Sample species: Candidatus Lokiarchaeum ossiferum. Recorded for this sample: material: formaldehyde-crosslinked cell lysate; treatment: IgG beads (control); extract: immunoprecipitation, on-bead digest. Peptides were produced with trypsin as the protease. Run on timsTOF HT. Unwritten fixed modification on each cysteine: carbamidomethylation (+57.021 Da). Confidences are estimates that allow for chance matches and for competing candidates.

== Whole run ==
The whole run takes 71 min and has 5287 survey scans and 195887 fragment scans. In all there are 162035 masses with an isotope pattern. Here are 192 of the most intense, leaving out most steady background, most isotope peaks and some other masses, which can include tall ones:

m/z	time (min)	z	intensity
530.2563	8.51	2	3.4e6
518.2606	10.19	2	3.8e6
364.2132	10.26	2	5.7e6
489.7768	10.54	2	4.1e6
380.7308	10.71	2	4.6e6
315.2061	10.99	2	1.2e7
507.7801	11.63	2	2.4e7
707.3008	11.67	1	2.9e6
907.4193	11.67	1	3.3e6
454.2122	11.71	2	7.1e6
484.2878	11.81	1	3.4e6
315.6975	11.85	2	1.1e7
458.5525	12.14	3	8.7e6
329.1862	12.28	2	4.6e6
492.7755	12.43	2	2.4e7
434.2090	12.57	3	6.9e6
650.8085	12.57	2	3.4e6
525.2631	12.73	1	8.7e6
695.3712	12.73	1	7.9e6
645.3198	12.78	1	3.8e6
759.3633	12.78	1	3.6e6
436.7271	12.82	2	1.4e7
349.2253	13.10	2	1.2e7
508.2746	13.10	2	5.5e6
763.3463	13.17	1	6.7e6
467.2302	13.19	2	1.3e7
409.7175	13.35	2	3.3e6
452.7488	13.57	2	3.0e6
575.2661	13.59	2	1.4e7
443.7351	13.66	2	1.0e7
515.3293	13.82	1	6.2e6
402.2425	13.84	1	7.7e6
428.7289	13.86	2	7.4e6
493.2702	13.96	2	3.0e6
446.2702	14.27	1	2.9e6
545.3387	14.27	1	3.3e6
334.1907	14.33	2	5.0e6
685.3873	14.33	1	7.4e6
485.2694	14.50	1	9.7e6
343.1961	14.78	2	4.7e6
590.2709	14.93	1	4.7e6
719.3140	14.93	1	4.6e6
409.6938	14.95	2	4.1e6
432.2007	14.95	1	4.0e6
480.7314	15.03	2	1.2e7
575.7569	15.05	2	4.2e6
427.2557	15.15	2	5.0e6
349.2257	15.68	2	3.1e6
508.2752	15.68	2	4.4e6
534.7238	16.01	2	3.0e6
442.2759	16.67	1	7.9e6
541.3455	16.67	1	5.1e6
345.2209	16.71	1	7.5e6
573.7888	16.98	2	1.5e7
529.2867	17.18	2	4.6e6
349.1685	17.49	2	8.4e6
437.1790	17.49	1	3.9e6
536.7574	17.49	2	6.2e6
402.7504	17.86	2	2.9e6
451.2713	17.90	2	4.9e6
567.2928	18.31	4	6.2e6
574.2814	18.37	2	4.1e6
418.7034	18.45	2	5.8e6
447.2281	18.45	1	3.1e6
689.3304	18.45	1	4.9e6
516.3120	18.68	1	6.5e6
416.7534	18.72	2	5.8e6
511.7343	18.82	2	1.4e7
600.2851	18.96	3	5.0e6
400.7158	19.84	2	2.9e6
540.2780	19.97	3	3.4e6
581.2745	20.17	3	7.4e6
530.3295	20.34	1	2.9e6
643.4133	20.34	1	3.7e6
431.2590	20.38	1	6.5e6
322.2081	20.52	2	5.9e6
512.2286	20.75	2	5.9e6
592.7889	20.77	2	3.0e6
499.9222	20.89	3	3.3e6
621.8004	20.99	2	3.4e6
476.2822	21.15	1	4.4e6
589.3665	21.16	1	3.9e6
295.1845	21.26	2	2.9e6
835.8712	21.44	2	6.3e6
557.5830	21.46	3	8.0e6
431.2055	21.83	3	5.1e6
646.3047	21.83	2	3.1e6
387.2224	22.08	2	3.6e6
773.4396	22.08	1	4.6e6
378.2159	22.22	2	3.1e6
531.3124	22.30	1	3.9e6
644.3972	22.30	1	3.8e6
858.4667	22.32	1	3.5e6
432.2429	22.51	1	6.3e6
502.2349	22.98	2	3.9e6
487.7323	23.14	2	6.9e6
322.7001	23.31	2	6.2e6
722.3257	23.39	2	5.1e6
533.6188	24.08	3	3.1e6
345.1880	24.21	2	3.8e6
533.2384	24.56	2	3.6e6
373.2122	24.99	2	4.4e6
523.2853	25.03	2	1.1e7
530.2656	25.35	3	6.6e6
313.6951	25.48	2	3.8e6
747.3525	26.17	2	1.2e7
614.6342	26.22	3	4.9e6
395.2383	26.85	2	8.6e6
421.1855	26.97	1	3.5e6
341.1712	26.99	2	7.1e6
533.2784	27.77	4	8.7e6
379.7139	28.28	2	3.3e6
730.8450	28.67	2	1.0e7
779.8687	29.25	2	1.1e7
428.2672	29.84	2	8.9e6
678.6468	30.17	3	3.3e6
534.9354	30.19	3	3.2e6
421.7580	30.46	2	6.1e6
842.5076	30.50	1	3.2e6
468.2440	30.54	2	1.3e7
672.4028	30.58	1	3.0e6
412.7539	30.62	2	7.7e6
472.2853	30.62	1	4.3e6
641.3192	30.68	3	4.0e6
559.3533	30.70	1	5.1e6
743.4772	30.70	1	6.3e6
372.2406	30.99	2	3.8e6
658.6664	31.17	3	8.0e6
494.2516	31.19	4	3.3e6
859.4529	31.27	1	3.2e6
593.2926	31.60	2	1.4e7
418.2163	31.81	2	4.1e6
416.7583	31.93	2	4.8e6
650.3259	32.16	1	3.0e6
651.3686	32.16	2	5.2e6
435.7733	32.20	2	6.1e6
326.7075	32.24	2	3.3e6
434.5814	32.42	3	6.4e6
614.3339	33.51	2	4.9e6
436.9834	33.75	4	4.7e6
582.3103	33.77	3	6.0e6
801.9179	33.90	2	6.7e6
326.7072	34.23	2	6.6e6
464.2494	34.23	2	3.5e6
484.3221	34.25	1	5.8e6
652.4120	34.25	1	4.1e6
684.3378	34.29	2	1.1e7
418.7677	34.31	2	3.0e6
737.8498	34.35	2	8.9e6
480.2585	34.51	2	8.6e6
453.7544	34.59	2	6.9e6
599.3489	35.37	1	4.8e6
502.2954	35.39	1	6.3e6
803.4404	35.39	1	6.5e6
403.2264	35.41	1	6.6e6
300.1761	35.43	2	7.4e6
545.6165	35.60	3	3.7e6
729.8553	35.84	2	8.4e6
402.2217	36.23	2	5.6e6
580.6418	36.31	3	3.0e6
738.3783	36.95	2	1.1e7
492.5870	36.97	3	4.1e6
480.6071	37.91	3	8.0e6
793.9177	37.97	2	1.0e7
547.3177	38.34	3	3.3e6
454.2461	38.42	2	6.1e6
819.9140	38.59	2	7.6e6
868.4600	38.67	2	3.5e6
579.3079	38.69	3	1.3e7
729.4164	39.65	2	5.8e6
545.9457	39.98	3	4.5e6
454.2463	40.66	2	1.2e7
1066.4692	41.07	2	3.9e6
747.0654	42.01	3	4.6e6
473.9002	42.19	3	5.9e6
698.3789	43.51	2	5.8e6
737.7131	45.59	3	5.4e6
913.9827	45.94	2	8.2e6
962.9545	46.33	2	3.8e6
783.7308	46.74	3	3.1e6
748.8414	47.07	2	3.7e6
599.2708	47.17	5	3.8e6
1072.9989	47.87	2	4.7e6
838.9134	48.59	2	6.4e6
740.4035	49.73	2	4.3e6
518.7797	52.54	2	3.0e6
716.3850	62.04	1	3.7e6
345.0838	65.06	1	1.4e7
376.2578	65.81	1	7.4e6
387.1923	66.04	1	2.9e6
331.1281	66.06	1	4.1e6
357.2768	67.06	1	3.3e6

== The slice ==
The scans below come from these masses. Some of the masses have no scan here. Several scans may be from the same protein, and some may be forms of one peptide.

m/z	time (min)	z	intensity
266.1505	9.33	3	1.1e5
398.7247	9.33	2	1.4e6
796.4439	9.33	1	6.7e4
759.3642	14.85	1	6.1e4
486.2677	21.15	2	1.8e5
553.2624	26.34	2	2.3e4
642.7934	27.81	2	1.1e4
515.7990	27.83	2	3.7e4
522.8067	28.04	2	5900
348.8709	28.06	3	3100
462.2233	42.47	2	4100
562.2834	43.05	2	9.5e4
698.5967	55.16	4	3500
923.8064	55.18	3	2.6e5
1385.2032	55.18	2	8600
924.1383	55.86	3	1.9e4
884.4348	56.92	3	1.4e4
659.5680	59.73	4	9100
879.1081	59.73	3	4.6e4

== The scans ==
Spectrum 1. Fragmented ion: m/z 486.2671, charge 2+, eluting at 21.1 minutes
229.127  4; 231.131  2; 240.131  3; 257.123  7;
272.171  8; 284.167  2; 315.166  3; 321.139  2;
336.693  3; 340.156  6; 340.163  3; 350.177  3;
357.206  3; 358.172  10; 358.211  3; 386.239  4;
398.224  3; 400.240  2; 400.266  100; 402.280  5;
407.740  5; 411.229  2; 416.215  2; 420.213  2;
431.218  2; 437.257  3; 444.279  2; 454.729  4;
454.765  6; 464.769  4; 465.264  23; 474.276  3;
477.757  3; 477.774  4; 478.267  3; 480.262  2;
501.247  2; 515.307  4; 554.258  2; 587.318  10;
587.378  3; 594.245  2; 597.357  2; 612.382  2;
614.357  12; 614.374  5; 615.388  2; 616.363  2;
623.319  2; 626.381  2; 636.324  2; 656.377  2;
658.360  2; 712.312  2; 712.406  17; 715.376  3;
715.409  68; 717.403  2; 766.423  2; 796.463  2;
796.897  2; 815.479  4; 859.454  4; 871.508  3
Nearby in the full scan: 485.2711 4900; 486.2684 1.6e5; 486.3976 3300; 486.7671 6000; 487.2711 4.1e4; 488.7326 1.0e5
Sequence: (+43.01)-GGVTVDPRK
Reliability: fair
Alternatives: nothing close
Protein: Glutamate dehydrogenase (NEF87_004432, A0ABY6HZ48), if the peptide is right
Peaks accounted for: [(400.266, "y3"), (614.357, "y5"), (715.409, "y6"), (358.211, "y6^2+"), (407.740, "y7^2+"), (871.508, "y8"), (257.123, "b3"), (358.172, "b4"), (796.463, "y7-H2O"), (340.163, "b4-H2O"), (554.258, "b6-H2O"), (229.127, "a3"), (477.757, "prec-NH3^2+")]

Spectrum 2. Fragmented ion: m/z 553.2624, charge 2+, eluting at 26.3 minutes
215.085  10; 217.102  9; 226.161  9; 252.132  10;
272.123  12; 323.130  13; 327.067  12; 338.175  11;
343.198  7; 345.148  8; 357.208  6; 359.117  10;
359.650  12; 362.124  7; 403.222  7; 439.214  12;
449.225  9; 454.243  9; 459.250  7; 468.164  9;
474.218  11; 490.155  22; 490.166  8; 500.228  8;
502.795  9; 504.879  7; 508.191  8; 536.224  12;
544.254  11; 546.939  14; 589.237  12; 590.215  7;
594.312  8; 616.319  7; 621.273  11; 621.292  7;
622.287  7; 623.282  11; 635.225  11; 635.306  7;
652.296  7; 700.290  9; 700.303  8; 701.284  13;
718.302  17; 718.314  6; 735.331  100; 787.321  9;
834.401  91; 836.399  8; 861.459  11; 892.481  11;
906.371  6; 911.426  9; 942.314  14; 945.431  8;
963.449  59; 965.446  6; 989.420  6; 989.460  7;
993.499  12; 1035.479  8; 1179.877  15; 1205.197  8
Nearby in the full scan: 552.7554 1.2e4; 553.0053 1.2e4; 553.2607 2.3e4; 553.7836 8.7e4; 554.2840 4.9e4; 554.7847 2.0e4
Sequence: AAEVNMDEVK
Reliability: good
Alternatives: nothing close
Protein: Glutamate dehydrogenase (NEF87_004432, A0ABY6HZ48)
Peaks accounted for: [(621.292, "y5"), (735.331, "y6"), (834.401, "y7"), (963.449, "y8"), (272.123, "b3"), (357.208, "y3-H2O"), (718.302, "y6-NH3"), (945.431, "y8-H2O"), (544.254, "prec-H2O^2+")]

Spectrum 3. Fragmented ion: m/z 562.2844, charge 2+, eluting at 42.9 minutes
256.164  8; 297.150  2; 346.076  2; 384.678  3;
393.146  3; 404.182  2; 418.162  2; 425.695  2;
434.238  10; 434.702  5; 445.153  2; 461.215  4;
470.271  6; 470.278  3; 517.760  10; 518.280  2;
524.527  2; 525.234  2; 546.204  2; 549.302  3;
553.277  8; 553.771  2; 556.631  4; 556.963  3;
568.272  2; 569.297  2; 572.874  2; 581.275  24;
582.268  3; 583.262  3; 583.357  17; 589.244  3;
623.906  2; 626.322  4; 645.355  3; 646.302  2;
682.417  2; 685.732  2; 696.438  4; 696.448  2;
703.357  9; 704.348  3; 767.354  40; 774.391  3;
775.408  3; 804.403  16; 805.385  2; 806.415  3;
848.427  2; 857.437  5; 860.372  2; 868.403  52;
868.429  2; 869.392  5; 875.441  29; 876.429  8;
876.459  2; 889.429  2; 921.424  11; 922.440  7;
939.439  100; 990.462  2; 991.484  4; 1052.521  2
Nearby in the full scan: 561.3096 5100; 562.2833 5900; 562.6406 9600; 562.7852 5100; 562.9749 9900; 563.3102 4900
Sequence: ALATWM(+15.99)TWK
Reliability: firm
Alternatives: nothing close
Protein: Glutamate dehydrogenase (NEF87_004432, A0ABY6HZ48)
Peaks accounted for: [(434.238, "y3"), (581.275, "y4"), (767.354, "y5"), (868.403, "y6"), (434.702, "y6^2+"), (939.439, "y7"), (1052.521, "y8"), (256.164, "b3"), (703.357, "y5-CH4SO"), (804.403, "y6-CH4SO"), (425.695, "y6-H2O^2+"), (875.441, "y7-CH4SO"), (921.424, "y7-H2O"), (461.215, "y7-H2O^2+"), (517.760, "y8-H2O^2+"), (553.277, "prec-H2O^2+"), (553.771, "prec-NH3^2+")]

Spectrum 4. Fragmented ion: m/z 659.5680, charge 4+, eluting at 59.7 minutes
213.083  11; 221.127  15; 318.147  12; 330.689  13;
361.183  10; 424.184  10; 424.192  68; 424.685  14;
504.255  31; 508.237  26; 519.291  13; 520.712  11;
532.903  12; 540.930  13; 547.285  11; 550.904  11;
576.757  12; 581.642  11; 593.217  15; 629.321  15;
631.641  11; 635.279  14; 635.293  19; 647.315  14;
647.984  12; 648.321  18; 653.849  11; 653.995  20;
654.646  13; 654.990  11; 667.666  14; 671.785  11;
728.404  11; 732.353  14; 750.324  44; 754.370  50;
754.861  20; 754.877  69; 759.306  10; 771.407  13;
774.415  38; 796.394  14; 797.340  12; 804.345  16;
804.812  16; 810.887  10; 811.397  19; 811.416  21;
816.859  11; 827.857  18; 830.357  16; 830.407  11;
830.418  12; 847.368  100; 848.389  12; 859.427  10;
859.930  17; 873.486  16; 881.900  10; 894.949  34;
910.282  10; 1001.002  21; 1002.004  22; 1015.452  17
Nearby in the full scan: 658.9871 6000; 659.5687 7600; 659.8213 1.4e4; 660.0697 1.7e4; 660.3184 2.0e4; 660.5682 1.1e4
Sequence: FTANIINVIGPETDIPAPDMNTGGR and a sodium ion in place of a proton (+21.982 Da), position not fixed by the fragments
Reliability: tentative
Alternatives: nothing close
Protein: Glutamate dehydrogenase (NEF87_004432, A0ABY6HZ48), if the peptide is right
Peaks accounted for: [(504.255, "y5"), (635.293, "y6"), (318.147, "y6^2+"), (750.324, "y7"), (847.368, "y8"), (424.192, "y8^2+"), (1015.452, "y10"), (508.237, "y10^2+"), (881.900, "y17^2+"), (547.285, "b5"), (774.415, "b7"), (873.486, "b8"), (830.357, "y8-NH3"), (816.859, "y16-NH3^2+"), (221.127, "a2"), (519.291, "a5")]

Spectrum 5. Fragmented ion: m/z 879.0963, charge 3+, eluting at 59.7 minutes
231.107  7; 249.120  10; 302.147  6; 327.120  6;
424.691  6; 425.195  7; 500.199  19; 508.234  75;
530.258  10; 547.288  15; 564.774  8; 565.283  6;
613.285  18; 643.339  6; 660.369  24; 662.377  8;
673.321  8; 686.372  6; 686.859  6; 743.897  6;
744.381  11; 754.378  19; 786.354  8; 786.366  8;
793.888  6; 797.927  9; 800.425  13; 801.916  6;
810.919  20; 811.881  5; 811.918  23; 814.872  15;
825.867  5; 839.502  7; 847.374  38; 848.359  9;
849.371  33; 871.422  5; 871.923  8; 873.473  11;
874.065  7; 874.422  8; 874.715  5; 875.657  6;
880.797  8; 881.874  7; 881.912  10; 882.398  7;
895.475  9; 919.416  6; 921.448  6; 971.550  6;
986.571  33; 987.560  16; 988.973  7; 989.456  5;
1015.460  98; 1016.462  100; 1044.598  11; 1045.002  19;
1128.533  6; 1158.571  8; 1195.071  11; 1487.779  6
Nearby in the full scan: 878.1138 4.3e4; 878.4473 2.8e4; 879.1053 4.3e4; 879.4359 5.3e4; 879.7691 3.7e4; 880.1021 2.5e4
Sequence: FTANIINVIGPETDIPAPDMNTGGR, carrying a sodium ion in place of a proton (+21.982 Da) at an undetermined site
Reliability: tentative
Alternatives: nothing close
Protein: Glutamate dehydrogenase (NEF87_004432, A0ABY6HZ48), if the peptide is right
Peaks accounted for: [(847.374, "y8"), (1015.460, "y10"), (508.234, "y10^2+"), (1128.533, "y11"), (564.774, "y11^2+"), (881.912, "y17^2+"), (1045.002, "y20^2+"), (1158.571, "y22^2+"), (249.120, "b2"), (547.288, "b5"), (660.369, "b6"), (873.473, "b8"), (986.571, "b9"), (613.285, "y12-H2O^2+"), (302.147, "b3-H2O"), (530.258, "b5-NH3"), (643.339, "b6-NH3"), (1016.462, "y10 isotope")]

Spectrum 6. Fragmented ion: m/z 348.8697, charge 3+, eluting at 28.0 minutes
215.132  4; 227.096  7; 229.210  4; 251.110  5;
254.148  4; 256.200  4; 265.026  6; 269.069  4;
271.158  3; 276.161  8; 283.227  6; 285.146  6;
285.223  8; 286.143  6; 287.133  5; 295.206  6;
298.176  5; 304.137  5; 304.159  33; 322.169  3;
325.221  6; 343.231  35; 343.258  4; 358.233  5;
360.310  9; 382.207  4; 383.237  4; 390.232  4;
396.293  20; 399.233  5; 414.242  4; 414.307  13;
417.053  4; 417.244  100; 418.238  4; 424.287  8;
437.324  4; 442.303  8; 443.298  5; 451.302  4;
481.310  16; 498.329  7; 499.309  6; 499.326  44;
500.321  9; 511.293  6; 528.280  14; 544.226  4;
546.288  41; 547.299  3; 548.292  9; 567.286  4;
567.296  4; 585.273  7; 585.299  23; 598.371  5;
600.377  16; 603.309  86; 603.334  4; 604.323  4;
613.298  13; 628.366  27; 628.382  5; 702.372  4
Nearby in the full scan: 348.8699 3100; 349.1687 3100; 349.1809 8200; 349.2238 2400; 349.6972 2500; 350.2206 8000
Sequence: K(+14.02)LSVGELER
Reliability: good
Alternatives: nothing close
Protein: Glutamate dehydrogenase (NEF87_004432, A0ABY6HZ48)
Peaks accounted for: [(304.159, "y2"), (417.244, "y3"), (546.288, "y4"), (603.309, "y5"), (702.372, "y6"), (256.200, "b2"), (343.231, "b3"), (442.303, "b4"), (499.326, "b5"), (628.366, "b6"), (287.133, "y2-NH3"), (399.233, "y3-H2O"), (528.280, "y4-H2O"), (585.299, "y5-H2O"), (325.221, "b3-H2O"), (424.287, "b4-H2O"), (481.310, "b5-H2O"), (414.307, "a4")]

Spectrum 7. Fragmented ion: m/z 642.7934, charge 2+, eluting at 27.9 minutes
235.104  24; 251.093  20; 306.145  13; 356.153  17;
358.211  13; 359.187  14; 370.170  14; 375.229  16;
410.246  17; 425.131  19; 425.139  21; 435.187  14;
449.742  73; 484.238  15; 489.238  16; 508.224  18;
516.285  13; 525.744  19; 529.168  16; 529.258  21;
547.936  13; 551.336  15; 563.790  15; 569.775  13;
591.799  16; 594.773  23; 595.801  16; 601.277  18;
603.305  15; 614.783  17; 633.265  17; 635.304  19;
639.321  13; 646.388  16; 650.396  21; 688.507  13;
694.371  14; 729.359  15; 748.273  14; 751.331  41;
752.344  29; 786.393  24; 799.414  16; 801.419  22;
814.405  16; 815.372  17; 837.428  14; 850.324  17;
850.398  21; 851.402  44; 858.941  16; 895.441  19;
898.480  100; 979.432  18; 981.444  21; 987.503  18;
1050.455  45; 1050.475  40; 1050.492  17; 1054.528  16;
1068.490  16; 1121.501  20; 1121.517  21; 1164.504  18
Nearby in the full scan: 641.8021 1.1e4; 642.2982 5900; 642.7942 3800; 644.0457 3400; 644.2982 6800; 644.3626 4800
Sequence: YAAEVNM(+15.99)DEVK
Reliability: firm
Alternatives: nothing close
Protein: Glutamate dehydrogenase (NEF87_004432, A0ABY6HZ48)
Peaks accounted for: [(375.229, "y3"), (751.331, "y6"), (850.398, "y7"), (979.432, "y8"), (1050.475, "y9"), (525.744, "y9^2+"), (1121.517, "y10"), (235.104, "b2"), (306.145, "b3"), (435.187, "b4")]

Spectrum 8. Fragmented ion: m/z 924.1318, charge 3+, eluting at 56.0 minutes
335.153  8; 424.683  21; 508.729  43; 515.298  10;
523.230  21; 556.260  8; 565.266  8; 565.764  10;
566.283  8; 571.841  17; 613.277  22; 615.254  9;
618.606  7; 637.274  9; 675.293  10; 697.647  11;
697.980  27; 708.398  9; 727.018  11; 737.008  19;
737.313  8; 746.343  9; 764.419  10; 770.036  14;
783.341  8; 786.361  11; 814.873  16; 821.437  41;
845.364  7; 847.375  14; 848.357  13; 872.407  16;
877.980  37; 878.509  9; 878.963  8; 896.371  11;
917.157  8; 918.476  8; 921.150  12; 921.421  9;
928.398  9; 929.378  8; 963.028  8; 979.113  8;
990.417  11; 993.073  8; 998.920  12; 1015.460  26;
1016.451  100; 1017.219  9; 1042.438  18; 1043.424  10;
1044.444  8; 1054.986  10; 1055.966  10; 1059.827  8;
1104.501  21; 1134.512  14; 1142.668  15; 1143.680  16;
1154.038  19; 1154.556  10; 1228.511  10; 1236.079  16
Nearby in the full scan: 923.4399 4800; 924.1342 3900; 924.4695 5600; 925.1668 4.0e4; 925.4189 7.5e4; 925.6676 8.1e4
Sequence: RFTANIINVIGPETDIPAPDMN(+0.98)TGGR
Reliability: tentative
Alternatives: nothing close
Protein: Glutamate dehydrogenase (NEF87_004432, A0ABY6HZ48), if the peptide is right
Peaks accounted for: [(848.357, "y8"), (424.683, "y8^2+"), (1016.451, "y10"), (508.729, "y10^2+"), (565.266, "y11^2+"), (786.361, "y15^2+"), (814.873, "y16^2+"), (515.298, "b9^2+"), (1142.668, "b10"), (571.841, "b10^2+"), (821.437, "b15^2+"), (877.980, "b16^2+"), (556.260, "y11-H2O^2+"), (565.764, "y11^2+ isotope"), (1143.680, "b10 isotope")]

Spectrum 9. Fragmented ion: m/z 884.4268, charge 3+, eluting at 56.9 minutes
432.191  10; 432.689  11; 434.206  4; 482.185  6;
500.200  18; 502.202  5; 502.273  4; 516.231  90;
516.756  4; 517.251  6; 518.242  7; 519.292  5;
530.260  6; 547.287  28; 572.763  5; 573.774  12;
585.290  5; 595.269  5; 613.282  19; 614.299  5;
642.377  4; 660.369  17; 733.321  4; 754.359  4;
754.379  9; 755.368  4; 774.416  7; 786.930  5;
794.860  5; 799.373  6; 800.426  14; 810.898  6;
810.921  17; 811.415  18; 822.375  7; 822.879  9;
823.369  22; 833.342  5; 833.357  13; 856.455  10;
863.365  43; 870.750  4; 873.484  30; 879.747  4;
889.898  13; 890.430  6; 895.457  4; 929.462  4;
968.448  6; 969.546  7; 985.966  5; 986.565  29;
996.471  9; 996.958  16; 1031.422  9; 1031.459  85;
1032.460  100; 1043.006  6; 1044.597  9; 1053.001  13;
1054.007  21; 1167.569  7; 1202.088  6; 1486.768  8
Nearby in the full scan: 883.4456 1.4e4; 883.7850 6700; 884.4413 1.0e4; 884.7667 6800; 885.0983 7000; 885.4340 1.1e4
Sequence: FTANIINVIGPETDIPAPDM(+15.99)NTGGR plus a sodium ion in place of a proton (+21.982 Da), site not determined
Reliability: speculative
Alternatives: nothing close
Protein: Glutamate dehydrogenase (NEF87_004432, A0ABY6HZ48), if the peptide is right
Peaks accounted for: [(863.365, "y8"), (432.191, "y8^2+"), (1031.459, "y10"), (516.231, "y10^2+"), (572.763, "y11^2+"), (833.357, "y16^2+"), (889.898, "y17^2+"), (996.471, "y19^2+"), (1053.001, "y20^2+"), (1202.088, "y23^2+"), (434.206, "b4"), (547.287, "b5"), (660.369, "b6"), (774.416, "b7"), (873.484, "b8"), (986.565, "b9"), (799.373, "y8-CH4SO"), (530.260, "b5-NH3"), (856.455, "b8-NH3"), (969.546, "b9-NH3"), (519.292, "a5"), (1032.460, "y10 isotope")]

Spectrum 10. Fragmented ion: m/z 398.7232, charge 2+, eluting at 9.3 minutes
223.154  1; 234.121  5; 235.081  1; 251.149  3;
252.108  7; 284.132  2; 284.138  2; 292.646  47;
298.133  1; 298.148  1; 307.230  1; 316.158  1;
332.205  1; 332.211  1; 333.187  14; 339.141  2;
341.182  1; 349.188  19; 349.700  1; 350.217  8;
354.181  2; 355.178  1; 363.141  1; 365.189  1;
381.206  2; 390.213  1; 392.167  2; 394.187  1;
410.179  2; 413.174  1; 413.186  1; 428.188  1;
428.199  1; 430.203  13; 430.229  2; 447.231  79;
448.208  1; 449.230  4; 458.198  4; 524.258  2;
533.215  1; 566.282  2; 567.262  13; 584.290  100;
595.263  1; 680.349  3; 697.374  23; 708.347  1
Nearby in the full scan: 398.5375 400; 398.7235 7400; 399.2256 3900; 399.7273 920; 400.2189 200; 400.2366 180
Sequence: VLHNSAR
Reliability: firm
Alternatives: nothing close
Protein: Glutamate dehydrogenase (NEF87_004432, A0ABY6HZ48)
Peaks accounted for: [(333.187, "y3"), (447.231, "y4"), (584.290, "y5"), (292.646, "y5^2+"), (697.374, "y6"), (349.188, "y6^2+"), (350.217, "b3"), (316.158, "y3-NH3"), (430.203, "y4-NH3"), (566.282, "y5-H2O"), (567.262, "y5-NH3"), (284.138, "y5-NH3^2+"), (680.349, "y6-NH3"), (332.211, "b3-H2O"), (390.213, "prec-NH3^2+"), (223.154, "int. LH-CO"), (251.149, "int. LH"), (252.108, "int. HN"), (339.141, "int. HNS"), (410.179, "int. HNSA")]

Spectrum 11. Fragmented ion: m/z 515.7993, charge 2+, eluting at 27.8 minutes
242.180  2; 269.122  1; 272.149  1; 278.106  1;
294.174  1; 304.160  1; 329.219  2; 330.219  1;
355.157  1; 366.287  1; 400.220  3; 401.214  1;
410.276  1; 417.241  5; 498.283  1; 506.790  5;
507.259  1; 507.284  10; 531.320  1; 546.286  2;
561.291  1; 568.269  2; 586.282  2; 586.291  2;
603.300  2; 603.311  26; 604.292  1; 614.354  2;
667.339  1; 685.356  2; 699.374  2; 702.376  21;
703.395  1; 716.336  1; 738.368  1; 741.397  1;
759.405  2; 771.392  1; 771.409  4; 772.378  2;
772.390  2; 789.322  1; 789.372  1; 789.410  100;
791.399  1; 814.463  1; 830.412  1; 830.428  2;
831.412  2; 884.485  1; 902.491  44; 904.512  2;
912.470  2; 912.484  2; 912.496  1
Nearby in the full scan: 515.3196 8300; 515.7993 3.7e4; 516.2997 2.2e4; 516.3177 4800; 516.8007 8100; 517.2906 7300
Relative to scan 6, this peptide measures about 14.00 Da lighter. The peaks in common include that scan's y2, y3, y4, y5 and y6. Moved by the same mass: that scan's b3 to 329.219, b6 to 614.354.
Sequence: KLSVGELER
Reliability: firm
Alternatives: nothing close
Protein: Glutamate dehydrogenase (NEF87_004432, A0ABY6HZ48)
Peaks accounted for: [(304.160, "y2"), (417.241, "y3"), (546.286, "y4"), (603.311, "y5"), (702.376, "y6"), (789.410, "y7"), (902.491, "y8"), (329.219, "b3"), (614.354, "b6"), (400.220, "y3-NH3"), (586.282, "y5-NH3"), (685.356, "y6-NH3"), (771.392, "y7-H2O"), (772.378, "y7-NH3"), (884.485, "y8-H2O"), (410.276, "b4-H2O"), (506.790, "prec-H2O^2+"), (507.284, "prec-NH3^2+")]

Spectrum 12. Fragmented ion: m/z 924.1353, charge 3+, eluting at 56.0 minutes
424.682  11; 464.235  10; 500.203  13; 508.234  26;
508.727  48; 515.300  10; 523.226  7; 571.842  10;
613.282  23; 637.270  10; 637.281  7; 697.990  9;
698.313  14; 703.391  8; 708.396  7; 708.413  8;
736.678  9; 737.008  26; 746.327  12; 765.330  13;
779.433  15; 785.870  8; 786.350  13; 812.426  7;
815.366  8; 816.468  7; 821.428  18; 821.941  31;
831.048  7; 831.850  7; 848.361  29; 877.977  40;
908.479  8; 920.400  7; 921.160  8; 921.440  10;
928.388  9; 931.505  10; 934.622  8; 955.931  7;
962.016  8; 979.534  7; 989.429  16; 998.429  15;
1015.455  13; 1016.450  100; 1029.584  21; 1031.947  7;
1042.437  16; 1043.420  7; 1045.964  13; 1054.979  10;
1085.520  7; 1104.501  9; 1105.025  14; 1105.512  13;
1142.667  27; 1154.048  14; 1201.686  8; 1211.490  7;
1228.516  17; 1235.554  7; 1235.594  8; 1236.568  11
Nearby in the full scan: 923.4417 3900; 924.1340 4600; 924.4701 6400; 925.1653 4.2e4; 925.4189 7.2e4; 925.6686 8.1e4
Sequence: RFTANIINVIGPETDIPAPDMN(+0.98)TGGR
Reliability: fair
Alternatives: nothing close
Protein: Glutamate dehydrogenase (NEF87_004432, A0ABY6HZ48), if the peptide is right
Peaks accounted for: [(848.361, "y8"), (424.682, "y8^2+"), (1016.450, "y10"), (508.727, "y10^2+"), (786.350, "y15^2+"), (703.391, "b6"), (816.468, "b7"), (1029.584, "b9"), (515.300, "b9^2+"), (1142.667, "b10"), (571.842, "b10^2+"), (821.428, "b15^2+"), (877.977, "b16^2+"), (962.016, "b18^2+"), (998.429, "y10-H2O"), (812.426, "b15-H2O^2+")]

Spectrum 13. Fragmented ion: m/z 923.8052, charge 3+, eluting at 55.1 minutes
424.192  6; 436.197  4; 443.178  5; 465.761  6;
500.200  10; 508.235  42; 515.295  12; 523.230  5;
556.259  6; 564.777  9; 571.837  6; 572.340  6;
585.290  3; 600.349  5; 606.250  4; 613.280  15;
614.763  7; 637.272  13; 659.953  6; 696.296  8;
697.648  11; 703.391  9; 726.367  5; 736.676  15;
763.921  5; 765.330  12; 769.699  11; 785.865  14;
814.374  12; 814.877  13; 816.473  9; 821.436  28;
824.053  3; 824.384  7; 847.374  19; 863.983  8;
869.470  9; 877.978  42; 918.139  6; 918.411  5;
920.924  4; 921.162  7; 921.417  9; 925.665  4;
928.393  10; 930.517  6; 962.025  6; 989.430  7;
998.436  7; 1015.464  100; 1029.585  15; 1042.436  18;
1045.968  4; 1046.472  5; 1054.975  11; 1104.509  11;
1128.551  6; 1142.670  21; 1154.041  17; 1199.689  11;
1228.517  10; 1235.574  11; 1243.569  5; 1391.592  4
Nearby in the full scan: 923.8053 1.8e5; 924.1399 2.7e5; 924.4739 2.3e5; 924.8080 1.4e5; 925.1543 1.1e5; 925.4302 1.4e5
Sequence: RFTANIINVIGPETDIPAPDMNTGGR
Reliability: good
Alternatives: nothing close
Protein: Glutamate dehydrogenase (NEF87_004432, A0ABY6HZ48)
Peaks accounted for: [(847.374, "y8"), (424.192, "y8^2+"), (918.411, "y9"), (1015.464, "y10"), (508.235, "y10^2+"), (1128.551, "y11"), (564.777, "y11^2+"), (1243.569, "y12"), (785.865, "y15^2+"), (814.374, "y16^2+"), (703.391, "b6"), (816.473, "b7"), (930.517, "b8"), (465.761, "b8^2+"), (1029.585, "b9"), (515.295, "b9^2+"), (1142.670, "b10"), (571.837, "b10^2+"), (1199.689, "b11"), (600.349, "b11^2+"), (763.921, "b14^2+"), (821.436, "b15^2+"), (877.978, "b16^2+"), (962.025, "b18^2+"), (998.436, "y10-NH3"), (556.259, "y11-NH3^2+"), (613.280, "y12-H2O^2+"), (869.470, "b16-NH3^2+"), (918.139, "prec-NH3^3+"), (443.178, "int. PETD"), (572.340, "b10^2+ isotope"), (814.877, "y16^2+ isotope")]

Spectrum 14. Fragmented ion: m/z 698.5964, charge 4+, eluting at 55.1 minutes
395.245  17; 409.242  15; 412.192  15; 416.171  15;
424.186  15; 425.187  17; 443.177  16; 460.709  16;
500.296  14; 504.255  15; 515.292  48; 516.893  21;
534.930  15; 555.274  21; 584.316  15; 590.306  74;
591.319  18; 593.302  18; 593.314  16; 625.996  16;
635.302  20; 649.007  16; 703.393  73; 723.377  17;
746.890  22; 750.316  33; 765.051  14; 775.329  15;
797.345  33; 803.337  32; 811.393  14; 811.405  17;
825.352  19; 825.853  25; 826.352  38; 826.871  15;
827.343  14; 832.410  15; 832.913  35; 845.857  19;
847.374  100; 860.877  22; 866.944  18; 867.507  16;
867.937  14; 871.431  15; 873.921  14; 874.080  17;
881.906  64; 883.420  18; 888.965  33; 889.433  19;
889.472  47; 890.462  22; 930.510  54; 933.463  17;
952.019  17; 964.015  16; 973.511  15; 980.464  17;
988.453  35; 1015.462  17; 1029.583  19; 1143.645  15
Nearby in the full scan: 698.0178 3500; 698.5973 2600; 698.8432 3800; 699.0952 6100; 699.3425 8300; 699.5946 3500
Sequence: RFTANIINVIGPETDIPAPDMNTGGR plus a sodium ion in place of a proton (+21.982 Da), site not determined
Reliability: tentative
Alternatives: nothing close
Protein: Glutamate dehydrogenase (NEF87_004432, A0ABY6HZ48), if the peptide is right
Peaks accounted for: [(504.255, "y5"), (635.302, "y6"), (750.316, "y7"), (847.374, "y8"), (424.186, "y8^2+"), (1015.462, "y10"), (825.352, "y16^2+"), (881.906, "y17^2+"), (988.453, "y19^2+"), (590.306, "b5"), (703.393, "b6"), (930.510, "b8"), (1029.583, "b9"), (515.292, "b9^2+"), (832.410, "b15^2+"), (888.965, "b16^2+"), (964.015, "b18-H2O^2+"), (825.853, "y16^2+ isotope"), (826.352, "y16^2+ 2nd isotope"), (889.472, "b16^2+ isotope")]

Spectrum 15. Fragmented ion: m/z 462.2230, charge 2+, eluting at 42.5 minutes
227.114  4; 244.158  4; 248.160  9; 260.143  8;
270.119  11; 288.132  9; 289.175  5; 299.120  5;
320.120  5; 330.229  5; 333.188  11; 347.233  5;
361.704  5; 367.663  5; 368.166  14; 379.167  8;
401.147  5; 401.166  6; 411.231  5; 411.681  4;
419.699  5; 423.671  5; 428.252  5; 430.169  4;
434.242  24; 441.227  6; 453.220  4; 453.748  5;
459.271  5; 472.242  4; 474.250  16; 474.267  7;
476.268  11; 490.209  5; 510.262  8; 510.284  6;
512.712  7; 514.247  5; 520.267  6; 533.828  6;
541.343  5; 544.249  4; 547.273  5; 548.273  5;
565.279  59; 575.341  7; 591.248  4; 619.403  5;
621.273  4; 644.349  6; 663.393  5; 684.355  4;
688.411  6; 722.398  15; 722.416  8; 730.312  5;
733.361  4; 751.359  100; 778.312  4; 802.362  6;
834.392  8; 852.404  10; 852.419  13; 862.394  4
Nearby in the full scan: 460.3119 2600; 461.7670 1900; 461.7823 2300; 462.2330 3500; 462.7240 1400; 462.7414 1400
Sequence: ATWMTWK
Reliability: firm
Alternatives: nothing close
Protein: Glutamate dehydrogenase (NEF87_004432, A0ABY6HZ48)
Peaks accounted for: [(333.188, "y2"), (434.242, "y3"), (565.279, "y4"), (751.359, "y5"), (852.404, "y6"), (490.209, "b4"), (591.248, "b5"), (547.273, "y4-H2O"), (367.663, "y5-NH3^2+"), (834.392, "y6-H2O"), (453.220, "prec-H2O^2+"), (288.132, "int. TW")]

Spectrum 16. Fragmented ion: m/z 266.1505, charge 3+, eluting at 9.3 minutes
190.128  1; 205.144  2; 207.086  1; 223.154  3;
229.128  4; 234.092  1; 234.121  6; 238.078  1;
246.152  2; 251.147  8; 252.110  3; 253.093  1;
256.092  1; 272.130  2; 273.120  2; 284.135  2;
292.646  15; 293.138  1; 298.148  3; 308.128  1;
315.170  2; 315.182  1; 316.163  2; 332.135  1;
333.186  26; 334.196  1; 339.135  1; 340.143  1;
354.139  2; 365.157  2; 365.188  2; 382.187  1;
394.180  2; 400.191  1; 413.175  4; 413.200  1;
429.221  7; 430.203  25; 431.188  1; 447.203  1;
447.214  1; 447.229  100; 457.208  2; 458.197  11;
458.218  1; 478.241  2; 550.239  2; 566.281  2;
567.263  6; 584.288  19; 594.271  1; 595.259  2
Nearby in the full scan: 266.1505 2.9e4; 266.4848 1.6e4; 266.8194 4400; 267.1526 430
Same neutral mass as scan 10, in a different charge state and at about the same time. Recurring here: that scan's y3, y4, y5 and y5^2+.
Sequence: VLHNSAR
Reliability: good
Alternatives: nothing close
Protein: Glutamate dehydrogenase (NEF87_004432, A0ABY6HZ48)
Peaks accounted for: [(246.152, "y2"), (333.186, "y3"), (447.229, "y4"), (584.288, "y5"), (292.646, "y5^2+"), (229.128, "y2-NH3"), (316.163, "y3-NH3"), (429.221, "y4-H2O"), (430.203, "y4-NH3"), (566.281, "y5-H2O"), (567.263, "y5-NH3"), (284.135, "y5-NH3^2+"), (223.154, "int. LH-CO"), (251.147, "int. LH"), (252.110, "int. HN"), (365.188, "int. LHN")]

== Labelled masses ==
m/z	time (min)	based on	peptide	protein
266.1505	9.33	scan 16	VLHNSAR	Glutamate dehydrogenase (A0ABY6HZ48)
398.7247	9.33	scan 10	VLHNSAR	Glutamate dehydrogenase (A0ABY6HZ48)
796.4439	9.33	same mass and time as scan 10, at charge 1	VLHNSAR	Glutamate dehydrogenase (A0ABY6HZ48)
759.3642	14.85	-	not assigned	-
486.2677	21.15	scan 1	(+43.01)-GGVTVDPRK (uncertain)	Glutamate dehydrogenase (A0ABY6HZ48), if the peptide is right
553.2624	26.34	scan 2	AAEVNMDEVK	Glutamate dehydrogenase (A0ABY6HZ48)
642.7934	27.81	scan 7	YAAEVNM(+15.99)DEVK	Glutamate dehydrogenase (A0ABY6HZ48)
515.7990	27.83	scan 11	KLSVGELER	Glutamate dehydrogenase (A0ABY6HZ48)
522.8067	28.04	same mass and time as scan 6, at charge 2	K(+14.02)LSVGELER	Glutamate dehydrogenase (A0ABY6HZ48)
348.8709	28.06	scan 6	K(+14.02)LSVGELER	Glutamate dehydrogenase (A0ABY6HZ48)
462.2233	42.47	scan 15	ATWMTWK	Glutamate dehydrogenase (A0ABY6HZ48)
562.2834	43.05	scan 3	ALATWM(+15.99)TWK	Glutamate dehydrogenase (A0ABY6HZ48)
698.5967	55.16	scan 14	RFTANIINVIGPETDIPAPDMNTGGR plus a sodium ion in place of a proton (+21.982 Da), site not determined (only a guess)	Glutamate dehydrogenase (A0ABY6HZ48), if the peptide is right
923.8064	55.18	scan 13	RFTANIINVIGPETDIPAPDMNTGGR	Glutamate dehydrogenase (A0ABY6HZ48)
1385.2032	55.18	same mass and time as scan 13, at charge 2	RFTANIINVIGPETDIPAPDMNTGGR	Glutamate dehydrogenase (A0ABY6HZ48)
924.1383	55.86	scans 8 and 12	RFTANIINVIGPETDIPAPDMN(+0.98)TGGR (uncertain)	Glutamate dehydrogenase (A0ABY6HZ48), if the peptide is right
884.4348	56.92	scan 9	FTANIINVIGPETDIPAPDM(+15.99)NTGGR with a sodium ion in place of a proton (+21.982 Da); the site is not settled (only a guess)	Glutamate dehydrogenase (A0ABY6HZ48), if the peptide is right
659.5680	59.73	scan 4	FTANIINVIGPETDIPAPDMNTGGR + a sodium ion in place of a proton (+21.982 Da) (site open) (only a guess)	Glutamate dehydrogenase (A0ABY6HZ48), if the peptide is right
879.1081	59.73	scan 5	FTANIINVIGPETDIPAPDMNTGGR + a sodium ion in place of a proton (+21.982 Da) (site open) (only a guess)	Glutamate dehydrogenase (A0ABY6HZ48), if the peptide is right

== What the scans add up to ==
- Scans 2, 3, 6, 7, 10, 11, 13, 15 and 16: 7 peptides of Glutamate dehydrogenase (NEF87_004432, A0ABY6HZ48). These scans cover residues 60-66, 75-94, 115-123 and 127-152 of its 418 residues. Scans 1, 4, 5, 8, 9, 12 and 14 may belong here too.